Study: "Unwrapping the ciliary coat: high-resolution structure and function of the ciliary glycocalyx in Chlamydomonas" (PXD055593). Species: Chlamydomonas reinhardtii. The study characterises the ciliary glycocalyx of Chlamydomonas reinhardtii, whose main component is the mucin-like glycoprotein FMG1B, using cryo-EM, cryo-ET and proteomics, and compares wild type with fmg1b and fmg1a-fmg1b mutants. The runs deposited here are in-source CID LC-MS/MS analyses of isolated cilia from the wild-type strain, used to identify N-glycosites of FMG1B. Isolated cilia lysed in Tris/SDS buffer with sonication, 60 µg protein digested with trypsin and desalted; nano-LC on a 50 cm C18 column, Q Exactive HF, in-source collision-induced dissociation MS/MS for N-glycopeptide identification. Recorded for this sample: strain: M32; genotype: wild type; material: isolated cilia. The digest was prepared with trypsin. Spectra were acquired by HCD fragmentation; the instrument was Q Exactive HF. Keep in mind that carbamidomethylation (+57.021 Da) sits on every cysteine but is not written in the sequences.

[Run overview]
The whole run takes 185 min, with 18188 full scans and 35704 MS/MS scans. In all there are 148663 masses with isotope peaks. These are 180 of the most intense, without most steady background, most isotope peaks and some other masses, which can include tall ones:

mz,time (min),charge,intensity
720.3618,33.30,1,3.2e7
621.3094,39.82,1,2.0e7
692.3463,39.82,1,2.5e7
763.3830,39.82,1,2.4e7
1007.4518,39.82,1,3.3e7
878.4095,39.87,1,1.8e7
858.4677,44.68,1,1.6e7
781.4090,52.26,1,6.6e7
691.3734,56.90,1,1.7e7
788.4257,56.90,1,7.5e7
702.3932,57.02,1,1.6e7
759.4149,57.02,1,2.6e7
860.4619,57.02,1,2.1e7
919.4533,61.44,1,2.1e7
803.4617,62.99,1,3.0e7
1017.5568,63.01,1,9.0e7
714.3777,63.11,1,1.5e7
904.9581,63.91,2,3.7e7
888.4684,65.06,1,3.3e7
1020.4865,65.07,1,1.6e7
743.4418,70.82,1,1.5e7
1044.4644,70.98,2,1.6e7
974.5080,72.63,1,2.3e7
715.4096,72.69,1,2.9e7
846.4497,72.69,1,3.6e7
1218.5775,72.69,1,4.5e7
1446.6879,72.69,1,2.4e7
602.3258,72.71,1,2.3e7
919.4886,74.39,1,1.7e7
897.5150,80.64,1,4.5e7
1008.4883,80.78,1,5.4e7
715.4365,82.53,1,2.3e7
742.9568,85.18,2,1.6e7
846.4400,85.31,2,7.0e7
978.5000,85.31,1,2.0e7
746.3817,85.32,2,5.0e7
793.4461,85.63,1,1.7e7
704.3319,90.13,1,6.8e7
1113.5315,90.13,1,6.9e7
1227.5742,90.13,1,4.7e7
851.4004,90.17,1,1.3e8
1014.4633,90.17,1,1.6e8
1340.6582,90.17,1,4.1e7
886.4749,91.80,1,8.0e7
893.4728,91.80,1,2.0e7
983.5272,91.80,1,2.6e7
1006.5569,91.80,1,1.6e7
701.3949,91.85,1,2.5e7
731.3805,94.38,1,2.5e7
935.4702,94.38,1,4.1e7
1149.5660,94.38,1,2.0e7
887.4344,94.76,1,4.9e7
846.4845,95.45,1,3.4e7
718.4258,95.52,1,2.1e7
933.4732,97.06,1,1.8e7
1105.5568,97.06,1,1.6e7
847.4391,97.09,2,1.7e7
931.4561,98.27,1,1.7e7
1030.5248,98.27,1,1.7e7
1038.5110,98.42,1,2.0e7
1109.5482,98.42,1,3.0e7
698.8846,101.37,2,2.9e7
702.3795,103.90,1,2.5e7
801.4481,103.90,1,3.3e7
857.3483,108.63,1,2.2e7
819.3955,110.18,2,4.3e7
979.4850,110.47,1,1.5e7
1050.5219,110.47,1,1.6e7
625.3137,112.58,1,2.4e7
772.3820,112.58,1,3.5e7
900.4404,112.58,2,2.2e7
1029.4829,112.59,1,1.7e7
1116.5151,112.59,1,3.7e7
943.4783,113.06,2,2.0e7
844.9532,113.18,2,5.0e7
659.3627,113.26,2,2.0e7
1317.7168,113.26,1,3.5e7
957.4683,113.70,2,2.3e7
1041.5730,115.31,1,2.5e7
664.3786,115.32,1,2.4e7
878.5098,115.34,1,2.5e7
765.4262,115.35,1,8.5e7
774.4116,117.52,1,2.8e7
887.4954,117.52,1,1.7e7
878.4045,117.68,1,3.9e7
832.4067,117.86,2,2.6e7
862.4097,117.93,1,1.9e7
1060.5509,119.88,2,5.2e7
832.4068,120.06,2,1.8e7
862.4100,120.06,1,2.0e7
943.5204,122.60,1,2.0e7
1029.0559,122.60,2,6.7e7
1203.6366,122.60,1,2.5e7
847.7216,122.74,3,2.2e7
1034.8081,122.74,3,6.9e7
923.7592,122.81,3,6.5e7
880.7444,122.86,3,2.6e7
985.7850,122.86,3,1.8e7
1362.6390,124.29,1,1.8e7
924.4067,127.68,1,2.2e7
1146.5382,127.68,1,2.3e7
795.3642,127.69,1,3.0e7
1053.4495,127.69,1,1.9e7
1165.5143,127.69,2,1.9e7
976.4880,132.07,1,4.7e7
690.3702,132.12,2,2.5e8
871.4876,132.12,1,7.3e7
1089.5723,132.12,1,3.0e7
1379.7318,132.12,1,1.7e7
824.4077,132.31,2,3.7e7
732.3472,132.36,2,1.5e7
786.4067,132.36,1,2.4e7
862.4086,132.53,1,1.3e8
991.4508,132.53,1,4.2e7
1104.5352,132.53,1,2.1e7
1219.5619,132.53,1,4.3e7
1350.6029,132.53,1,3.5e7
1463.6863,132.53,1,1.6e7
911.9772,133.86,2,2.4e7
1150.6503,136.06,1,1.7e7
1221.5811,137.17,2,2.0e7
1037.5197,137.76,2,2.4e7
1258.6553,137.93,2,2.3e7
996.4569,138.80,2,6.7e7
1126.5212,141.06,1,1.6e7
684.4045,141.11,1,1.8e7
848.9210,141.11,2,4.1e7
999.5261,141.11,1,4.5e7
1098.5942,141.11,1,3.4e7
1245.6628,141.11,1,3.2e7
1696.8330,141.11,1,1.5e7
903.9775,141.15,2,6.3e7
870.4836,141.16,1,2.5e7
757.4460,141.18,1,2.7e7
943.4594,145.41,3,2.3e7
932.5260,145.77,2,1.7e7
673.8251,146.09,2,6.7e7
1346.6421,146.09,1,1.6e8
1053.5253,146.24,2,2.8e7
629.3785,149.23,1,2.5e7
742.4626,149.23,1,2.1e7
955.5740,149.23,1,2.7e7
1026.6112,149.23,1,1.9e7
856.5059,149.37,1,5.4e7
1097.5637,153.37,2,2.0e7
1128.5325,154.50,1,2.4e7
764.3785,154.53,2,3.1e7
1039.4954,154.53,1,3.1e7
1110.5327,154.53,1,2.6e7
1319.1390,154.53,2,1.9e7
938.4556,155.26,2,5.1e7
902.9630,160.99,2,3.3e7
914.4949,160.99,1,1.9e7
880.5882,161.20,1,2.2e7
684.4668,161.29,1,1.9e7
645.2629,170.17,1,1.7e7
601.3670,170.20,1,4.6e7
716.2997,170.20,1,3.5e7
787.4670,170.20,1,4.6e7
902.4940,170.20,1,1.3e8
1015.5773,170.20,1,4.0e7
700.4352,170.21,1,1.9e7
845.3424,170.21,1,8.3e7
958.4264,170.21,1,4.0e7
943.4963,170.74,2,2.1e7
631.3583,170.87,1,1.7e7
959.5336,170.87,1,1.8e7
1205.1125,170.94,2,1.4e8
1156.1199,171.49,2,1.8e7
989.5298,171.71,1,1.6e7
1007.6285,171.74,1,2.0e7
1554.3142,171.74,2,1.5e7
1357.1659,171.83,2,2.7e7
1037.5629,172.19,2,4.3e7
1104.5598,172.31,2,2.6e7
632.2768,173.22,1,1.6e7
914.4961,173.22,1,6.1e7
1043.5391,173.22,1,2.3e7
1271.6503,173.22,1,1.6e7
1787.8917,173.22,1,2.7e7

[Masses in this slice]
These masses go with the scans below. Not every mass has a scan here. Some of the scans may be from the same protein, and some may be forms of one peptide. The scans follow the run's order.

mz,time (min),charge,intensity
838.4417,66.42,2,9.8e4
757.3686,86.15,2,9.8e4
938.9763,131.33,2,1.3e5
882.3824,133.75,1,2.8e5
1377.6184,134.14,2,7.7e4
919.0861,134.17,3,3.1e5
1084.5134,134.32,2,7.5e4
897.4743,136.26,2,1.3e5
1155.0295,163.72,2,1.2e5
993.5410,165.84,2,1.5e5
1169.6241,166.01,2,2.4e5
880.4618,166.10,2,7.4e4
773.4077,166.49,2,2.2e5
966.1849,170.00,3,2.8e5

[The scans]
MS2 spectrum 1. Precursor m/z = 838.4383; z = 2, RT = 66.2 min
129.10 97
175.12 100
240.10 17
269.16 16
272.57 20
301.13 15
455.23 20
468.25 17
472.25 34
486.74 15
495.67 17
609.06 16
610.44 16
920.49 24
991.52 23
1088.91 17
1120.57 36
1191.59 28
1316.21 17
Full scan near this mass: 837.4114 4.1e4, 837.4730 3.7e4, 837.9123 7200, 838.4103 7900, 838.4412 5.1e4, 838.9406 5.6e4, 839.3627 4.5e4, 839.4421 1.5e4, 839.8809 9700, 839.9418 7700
Assignment: KVEQAEAATLYPAER
Conf.: fairly confident
Interpreted peaks: y1 (175.12) | y10 (1120.57) | y4 (472.25) | y11 (1191.59) | y8 (920.49) | y9 (991.52) | y4-NH3 (455.23) | b4-NH3 (468.25)

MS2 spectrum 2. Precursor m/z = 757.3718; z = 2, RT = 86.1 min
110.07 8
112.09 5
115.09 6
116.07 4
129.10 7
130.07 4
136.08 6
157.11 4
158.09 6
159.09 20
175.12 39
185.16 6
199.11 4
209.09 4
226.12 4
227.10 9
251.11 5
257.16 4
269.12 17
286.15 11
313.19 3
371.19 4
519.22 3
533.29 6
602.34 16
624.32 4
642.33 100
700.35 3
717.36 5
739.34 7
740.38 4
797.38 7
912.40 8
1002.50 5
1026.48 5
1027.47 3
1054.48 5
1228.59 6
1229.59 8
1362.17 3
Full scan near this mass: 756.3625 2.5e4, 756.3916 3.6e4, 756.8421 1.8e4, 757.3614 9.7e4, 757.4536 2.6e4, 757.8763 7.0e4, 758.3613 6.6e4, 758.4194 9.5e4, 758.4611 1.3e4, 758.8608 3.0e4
Assignment: ERPEGLDDAAWVR
Conf.: confident
Interpreted peaks: y1 (175.12) | immonium W (159.09) | b2-NH3 (269.12) | y5 (602.34) | b2 (286.15) | int(PE) (227.10) | b8 (912.40) | y11 M+1 (1229.59) | b7 (797.38) | y11 (1228.59) | y1-NH3 (158.09) | b10 (1054.48) | y9 (1002.50) | y6 (717.36) | immonium R-NH3 (112.09) | a10 (1026.48) | int(PE-CO) (199.11) | int(PE-H2O) (209.09) | y2-NH3 (257.16) | y1-H2O (157.11) | y6-NH3 (700.35)

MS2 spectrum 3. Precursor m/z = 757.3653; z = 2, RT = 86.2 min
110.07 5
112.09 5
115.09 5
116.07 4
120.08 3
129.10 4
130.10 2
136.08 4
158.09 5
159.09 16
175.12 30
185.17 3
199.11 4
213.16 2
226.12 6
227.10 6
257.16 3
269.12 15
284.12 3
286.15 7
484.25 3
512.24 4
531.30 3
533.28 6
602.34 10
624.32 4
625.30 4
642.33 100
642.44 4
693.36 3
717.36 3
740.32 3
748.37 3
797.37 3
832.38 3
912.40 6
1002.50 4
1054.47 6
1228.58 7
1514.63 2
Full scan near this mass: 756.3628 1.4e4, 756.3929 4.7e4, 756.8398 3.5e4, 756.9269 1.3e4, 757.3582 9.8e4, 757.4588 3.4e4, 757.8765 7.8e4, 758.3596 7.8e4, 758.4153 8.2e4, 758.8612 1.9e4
Same precursor as scan 2 and at about the same time. Shared peaks include scan 2's b7, b8, b10, y1, y5, y6, y9 and y11.
Assignment: ERPEGLDDAAWVR
Conf.: fairly confident
Interpreted peaks: y1 (175.12) | immonium W (159.09) | b2-NH3 (269.12) | y5 (602.34) | b2 (286.15) | y11 (1228.58) | int(PE) (227.10) | b10 (1054.47) | b8 (912.40) | y1-NH3 (158.09) | immonium R-NH3 (112.09) | b4 (512.24) | int(PE-CO) (199.11) | y9 (1002.50) | b7 (797.37) | int(PEG) (284.12) | y6 (717.36) | y4 (531.30) | precursor-H2O++ (748.37) | y7 (832.38) | y2-NH3 (257.16)

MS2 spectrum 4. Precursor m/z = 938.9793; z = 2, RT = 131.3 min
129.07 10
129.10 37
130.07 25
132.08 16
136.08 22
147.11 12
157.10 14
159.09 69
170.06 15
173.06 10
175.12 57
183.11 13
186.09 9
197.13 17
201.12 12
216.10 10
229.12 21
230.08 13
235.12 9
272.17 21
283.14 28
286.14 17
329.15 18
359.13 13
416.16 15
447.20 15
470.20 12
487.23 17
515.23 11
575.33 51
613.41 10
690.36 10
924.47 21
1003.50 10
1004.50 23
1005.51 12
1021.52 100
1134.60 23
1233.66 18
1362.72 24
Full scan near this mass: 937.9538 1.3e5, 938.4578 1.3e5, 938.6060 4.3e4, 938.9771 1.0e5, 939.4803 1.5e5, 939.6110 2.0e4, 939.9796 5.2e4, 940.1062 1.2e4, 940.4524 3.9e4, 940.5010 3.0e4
Assignment: WGDGVEVLPPHDTWLR
Conf.: confident
Interpreted peaks: y8 (1021.52) | immonium W (159.09) | y1 (175.12) | y4 (575.33) | int(GV-CO) (129.10) | y11 (1362.72) | y9 (1134.60) | y8-NH3 (1004.50) | y7 (924.47) | int(VE) (229.12) | int(GDGV) (329.15) | y10 (1233.66) | int(GVE) (286.14) | a5 (487.23) | b4 (416.16) | int(PPHD) (447.20) | int(GV) (157.10) | int(GDG) (230.08) | b3 (359.13) | int(VE-CO) (201.12) | b5 (515.23) | int(GD) (173.06) | y8-H2O (1003.50) | y5 (690.36) | int(PH) (235.12)

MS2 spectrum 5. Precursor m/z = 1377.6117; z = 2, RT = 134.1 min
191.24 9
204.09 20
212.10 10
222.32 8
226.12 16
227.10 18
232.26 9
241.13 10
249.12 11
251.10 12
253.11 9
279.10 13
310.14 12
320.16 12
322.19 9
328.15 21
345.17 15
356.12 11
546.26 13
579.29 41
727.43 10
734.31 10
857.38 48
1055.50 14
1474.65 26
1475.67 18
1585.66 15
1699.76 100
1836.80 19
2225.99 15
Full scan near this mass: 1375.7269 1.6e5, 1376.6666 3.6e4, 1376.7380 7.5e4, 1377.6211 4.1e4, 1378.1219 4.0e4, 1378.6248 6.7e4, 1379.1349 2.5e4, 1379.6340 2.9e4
Assignment: GSDPETFALHPQPLEYDYDQFER
Conf.: fairly confident
Interpreted peaks: y13 (1699.76) | y6 (857.38) | y4 (579.29) | y11 (1474.65) | int(PET) (328.15) | int(PE) (227.10) | int(PQ) (226.12) | int(YD) (279.10) | int(PETFA) (546.26) | int(TFA) (320.16) | int(YD-CO) (251.10) | int(PET-H2O) (310.14) | int(TF) (249.12) | int(ALH) (322.19)

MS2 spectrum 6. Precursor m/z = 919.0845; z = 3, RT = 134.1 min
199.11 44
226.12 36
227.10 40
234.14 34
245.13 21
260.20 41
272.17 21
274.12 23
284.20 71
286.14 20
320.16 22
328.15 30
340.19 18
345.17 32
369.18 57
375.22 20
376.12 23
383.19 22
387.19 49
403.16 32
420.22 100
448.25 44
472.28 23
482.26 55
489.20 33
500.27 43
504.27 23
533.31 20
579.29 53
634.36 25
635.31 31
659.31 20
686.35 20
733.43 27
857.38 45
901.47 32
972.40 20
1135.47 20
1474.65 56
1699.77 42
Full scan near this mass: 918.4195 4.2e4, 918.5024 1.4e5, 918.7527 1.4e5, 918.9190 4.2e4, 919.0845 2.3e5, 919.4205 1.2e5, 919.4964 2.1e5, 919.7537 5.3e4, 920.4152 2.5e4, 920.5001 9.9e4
Assignment: GSDPETFALHPQPLEYDYDQFER selected as M+1
Conf.: fairly confident
Interpreted peaks: y11 (1474.65) | y4 (579.29) | y6 (857.38) | y13 (1699.77) | y3++ (226.12) | y8 (1135.47) | y7 (972.40)

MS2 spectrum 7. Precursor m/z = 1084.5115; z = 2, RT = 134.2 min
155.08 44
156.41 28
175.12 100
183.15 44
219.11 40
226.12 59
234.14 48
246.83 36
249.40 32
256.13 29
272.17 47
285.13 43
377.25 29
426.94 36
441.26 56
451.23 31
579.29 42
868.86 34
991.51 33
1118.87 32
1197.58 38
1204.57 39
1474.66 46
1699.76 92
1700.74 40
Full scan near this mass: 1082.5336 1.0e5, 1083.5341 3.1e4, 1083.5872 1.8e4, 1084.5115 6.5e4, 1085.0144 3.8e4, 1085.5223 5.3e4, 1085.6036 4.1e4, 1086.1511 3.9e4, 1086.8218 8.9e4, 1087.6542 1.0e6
Compared with scan 5, the neutral mass is about 586.20 Da lighter. The peaks in common include that scan's y4, y11 and y13.
Assignment: FALHPQPLEYDYDQFER
Conf.: fairly confident
Interpreted peaks: y1 (175.12) | y13 (1699.76) | y11 (1474.66) | y4 (579.29) | b2 (219.11) | b14-NH3 (1700.74) | y3 (451.23)

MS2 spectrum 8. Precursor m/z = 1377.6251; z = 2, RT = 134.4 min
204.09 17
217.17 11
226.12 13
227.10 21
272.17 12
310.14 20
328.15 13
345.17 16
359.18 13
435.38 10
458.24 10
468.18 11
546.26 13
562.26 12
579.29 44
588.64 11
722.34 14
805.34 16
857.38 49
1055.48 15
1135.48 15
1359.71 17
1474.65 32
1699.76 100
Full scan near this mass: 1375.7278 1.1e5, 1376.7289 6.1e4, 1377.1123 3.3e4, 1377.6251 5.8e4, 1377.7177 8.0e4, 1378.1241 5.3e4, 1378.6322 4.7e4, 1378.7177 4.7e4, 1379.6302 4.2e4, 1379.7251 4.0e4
The same precursor as scan 5 and at about the same time. Shared peaks include that scan's y4, y6, y11 and y13.
Assignment: GSDPETFALHPQPLEYDYDQFER
Conf.: fairly confident
Interpreted peaks: y13 (1699.76) | y6 (857.38) | y4 (579.29) | y11 (1474.65) | int(PE) (227.10) | int(PET-H2O) (310.14) | b8 (805.34) | y8 (1135.48) | b10 (1055.48) | int(PETFA) (546.26) | int(PET) (328.15) | int(PQ) (226.12) | y4-NH3 (562.26)

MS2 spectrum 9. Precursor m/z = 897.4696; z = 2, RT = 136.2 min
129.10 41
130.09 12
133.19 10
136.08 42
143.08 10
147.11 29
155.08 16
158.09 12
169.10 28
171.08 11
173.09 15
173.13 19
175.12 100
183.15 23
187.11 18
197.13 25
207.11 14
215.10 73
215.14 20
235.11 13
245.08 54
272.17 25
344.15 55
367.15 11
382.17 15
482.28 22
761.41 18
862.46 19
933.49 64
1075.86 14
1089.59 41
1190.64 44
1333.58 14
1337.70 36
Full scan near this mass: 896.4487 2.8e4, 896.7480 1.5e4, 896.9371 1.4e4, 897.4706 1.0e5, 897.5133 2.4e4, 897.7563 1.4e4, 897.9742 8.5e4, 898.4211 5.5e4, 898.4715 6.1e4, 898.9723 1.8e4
Assignment: VDEIFTGVATAETTLAR
Conf.: confident
Interpreted peaks: y1 (175.12) | b2 (215.10) | y9 (933.49) | b3 (344.15) | int(DE) (245.08) | y12 (1190.64) | y11 (1089.59) | y13 (1337.70) | int(TL-H2O) (197.13) | int(TL) (215.14) | y8 (862.46) | y7 (761.41) | a2 (187.11) | int(AT-H2O) (155.08) | int(AT) (173.09) | y1-NH3 (158.09)

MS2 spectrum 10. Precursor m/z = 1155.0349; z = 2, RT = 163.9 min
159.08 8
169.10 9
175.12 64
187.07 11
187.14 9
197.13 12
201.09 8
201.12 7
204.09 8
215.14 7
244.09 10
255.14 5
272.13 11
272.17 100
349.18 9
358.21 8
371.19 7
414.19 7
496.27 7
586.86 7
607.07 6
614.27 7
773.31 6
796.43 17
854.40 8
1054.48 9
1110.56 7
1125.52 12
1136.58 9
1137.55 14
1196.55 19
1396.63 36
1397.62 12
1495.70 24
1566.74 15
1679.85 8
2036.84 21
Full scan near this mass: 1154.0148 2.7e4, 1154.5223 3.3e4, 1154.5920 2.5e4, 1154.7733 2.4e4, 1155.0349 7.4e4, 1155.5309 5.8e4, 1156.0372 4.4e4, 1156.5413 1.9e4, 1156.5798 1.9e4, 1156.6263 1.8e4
Assignment: GDAEAGELAVAEAAAEAAYAESSR
Conf.: fairly confident
Interpreted peaks: y1 (175.12) | y14 (1396.63) | y15 (1495.70) | y12 (1196.55) | y16 (1566.74) | y11 (1125.52) | int(AEA) (272.13) | b3 (244.09) | y3 (349.18) | y10 (1054.48) | y8 (854.40) | int(AGEL) (371.19)

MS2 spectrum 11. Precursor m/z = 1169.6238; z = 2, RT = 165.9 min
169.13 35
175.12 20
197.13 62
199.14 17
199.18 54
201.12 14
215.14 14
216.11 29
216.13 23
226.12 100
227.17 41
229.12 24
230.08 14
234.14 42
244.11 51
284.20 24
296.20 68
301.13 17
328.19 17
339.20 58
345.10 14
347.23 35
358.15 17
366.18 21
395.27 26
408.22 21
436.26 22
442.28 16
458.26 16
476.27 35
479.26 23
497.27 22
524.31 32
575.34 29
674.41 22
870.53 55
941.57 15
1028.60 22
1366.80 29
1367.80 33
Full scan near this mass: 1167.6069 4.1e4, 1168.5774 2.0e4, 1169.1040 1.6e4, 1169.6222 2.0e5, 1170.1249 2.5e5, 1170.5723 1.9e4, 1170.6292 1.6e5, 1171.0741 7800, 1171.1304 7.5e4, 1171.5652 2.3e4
Assignment: ILGWNDDGTPQLSAPVVVELSK
Conf.: confident
Interpreted peaks: int(PVV) (296.20) | int(PQL) (339.20) | y8 (870.53) | a2 (199.18) | y2 (234.14) | b2 (227.17) | y4 (476.27) | y3 (347.23) | y13 M+1 (1367.80) | int(PVVVE) (524.31) | y5 (575.34) | y13 (1366.80) | int(PVVV) (395.27) | b3 (284.20) | y2-H2O (216.13) | y10 (1028.60) | int(PQLSA) (497.27) | y6 (674.41) | int(VVE) (328.19) | int(GWN) (358.15) | y4-H2O (458.26) | y9 (941.57) | int(NDD) (345.10)

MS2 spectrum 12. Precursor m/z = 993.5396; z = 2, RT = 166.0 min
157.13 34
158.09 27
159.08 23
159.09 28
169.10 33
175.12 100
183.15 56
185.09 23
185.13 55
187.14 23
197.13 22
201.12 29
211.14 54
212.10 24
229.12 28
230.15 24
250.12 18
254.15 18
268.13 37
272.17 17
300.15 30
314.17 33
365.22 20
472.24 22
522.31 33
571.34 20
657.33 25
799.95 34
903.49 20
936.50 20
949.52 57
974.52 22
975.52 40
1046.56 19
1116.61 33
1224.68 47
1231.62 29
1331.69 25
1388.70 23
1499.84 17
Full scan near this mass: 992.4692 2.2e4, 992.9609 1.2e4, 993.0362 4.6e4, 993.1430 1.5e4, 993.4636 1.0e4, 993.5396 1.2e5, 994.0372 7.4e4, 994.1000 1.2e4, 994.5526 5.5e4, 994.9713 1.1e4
Assignment: ALEVEIVDAAAAVNTELTR selected as M+1
Conf.: leaning
Interpreted peaks: y1 (175.12) | b2 (185.13) | y9 M+1 (975.52) | a2 (157.13) | b3 (314.17) | y11 (1116.61) | y12 (1231.62) | y1-NH3 (158.09) | y13-NH3++ (657.33) | y9 (974.52) | y8 (903.49)

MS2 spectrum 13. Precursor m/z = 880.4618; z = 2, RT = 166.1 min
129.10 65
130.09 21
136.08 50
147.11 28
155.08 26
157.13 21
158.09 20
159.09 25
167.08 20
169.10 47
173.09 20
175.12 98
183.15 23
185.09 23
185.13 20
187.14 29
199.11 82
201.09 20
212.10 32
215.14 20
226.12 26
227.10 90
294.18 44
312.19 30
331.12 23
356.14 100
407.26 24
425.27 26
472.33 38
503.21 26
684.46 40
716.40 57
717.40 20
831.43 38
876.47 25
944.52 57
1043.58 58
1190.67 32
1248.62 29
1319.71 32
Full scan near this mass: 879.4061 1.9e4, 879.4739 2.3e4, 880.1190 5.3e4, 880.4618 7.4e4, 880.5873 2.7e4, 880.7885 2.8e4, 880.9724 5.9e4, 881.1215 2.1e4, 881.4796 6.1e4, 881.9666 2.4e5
Assignment: LTPEEFVIDTALQQR
Conf.: confident
Interpreted peaks: int(PEE) (356.14) | y1 (175.12) | y9 (1043.58) | y8 (944.52) | y6 (716.40) | b3-H2O (294.18) | y7 (831.43) | y11 (1319.71) | y10 (1190.67) | b3 (312.19) | a2 (187.14) | int(PEEF) (503.21) | b2 (215.14) | y1-NH3 (158.09)

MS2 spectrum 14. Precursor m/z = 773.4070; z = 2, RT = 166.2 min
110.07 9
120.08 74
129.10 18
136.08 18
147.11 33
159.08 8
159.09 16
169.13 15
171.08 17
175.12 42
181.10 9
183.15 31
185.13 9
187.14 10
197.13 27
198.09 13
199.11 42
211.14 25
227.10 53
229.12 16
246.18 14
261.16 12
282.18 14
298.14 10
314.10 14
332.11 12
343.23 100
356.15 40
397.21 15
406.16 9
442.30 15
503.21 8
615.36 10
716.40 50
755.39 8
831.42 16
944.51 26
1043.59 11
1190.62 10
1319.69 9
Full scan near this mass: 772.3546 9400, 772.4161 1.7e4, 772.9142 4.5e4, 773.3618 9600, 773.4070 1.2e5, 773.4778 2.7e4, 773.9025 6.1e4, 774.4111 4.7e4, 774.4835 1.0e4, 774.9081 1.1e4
Relative to scan 13, this peptide measures about 214.11 Da lighter. The peaks in common include that scan's y1, y6, y7, y8, y9 and y11.
Assignment: PEEFVIDTALQQR
Conf.: confident
Interpreted peaks: immonium F (120.08) | b2 (227.10) | y6 (716.40) | y1 (175.12) | a2 (199.11) | b3 (356.15) | y8 (944.51) | int(ID) (229.12) | y7 (831.42) | y9 (1043.59) | y5 (615.36) | int(AL) (185.13) | y11 (1319.69) | int(EEF) (406.16) | b4 (503.21)

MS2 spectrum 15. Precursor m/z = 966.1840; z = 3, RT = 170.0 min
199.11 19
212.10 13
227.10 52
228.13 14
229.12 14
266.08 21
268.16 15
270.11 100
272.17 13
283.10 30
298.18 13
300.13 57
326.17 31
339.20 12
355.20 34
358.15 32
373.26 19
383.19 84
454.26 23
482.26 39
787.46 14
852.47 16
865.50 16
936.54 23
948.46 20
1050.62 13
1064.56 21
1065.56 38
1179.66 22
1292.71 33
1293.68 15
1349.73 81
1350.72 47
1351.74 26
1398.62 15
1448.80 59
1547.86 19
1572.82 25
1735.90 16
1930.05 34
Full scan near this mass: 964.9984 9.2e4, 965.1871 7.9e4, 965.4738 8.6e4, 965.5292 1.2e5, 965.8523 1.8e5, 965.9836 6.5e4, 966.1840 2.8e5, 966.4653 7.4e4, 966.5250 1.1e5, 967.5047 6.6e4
Assignment: NGQVELPEVPGDLVVGGGELAGQALALHR selected as M+1
Conf.: fairly confident
Interpreted peaks: int(PGD) (270.11) | int(EVPG) (383.19) | y14 (1349.73) | y15 (1448.80) | b3 (300.13) | int(PGDLV) (482.26) | y20 (1930.05) | y13 (1292.71) | int(PEV) (326.17) | b3-NH3 (283.10) | y9 (936.54) | y16 (1547.86) | y8 (865.50)

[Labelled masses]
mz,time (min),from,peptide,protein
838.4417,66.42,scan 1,KVEQAEAATLYPAER,Cilia- and flagella-associated protein 43 (A0A2K3DHL8)
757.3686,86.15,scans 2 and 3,ERPEGLDDAAWVR,Cilia- and flagella-associated protein 43 (A0A2K3DHL8)
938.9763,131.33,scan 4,WGDGVEVLPPHDTWLR,Uncharacterized protein (A0A2K3CX87)
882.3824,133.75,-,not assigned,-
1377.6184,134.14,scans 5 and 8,GSDPETFALHPQPLEYDYDQFER,Uncharacterized protein (A0A2K3CX87)
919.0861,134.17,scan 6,GSDPETFALHPQPLEYDYDQFER selected as M+1,Uncharacterized protein (A0A2K3CX87)
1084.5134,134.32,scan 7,FALHPQPLEYDYDQFER,Uncharacterized protein (A0A2K3CX87)
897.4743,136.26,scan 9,VDEIFTGVATAETTLAR,Uncharacterized protein (A0A2K3CX87)
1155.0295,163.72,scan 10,GDAEAGELAVAEAAAEAAYAESSR,Cilia- and flagella-associated protein 43 (A0A2K3DHL8)
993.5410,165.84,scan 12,ALEVEIVDAAAAVNTELTR selected as M+1 (uncertain),"Cilia- and flagella-associated protein 43 (A0A2K3DHL8), if the peptide is right"
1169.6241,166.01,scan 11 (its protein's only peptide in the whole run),ILGWNDDGTPQLSAPVVVELSK,Ysc84 actin-binding domain-containing protein (A0A2K3D6V3) (rests on one peptide)
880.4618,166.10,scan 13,LTPEEFVIDTALQQR,Cilia- and flagella-associated protein 43 (A0A2K3DHL8)
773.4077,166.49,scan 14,PEEFVIDTALQQR,Cilia- and flagella-associated protein 43 (A0A2K3DHL8)
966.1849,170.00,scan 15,NGQVELPEVPGDLVVGGGELAGQALALHR selected as M+1,Cilia- and flagella-associated protein 43 (A0A2K3DHL8)

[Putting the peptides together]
- Scans 1, 2, 3, 10, 13, 14 and 15: 6 peptides of Cilia- and flagella-associated protein 43 (CHLRE_08g374700v5, A0A2K3DHL8). These scans cover residues 1212-1226, 1332-1346, 2191-2203, 2275-2303 and 2370-2393 of its 2630 residues. Scan 12 may belong here too.
- Scans 4, 5, 6, 7, 8 and 9: 4 peptides of Uncharacterized protein (CHLRE_14g611100v5, A0A2K3CX87). These scans cover residues 102-117, 209-225 and 378-400 of its 479 residues.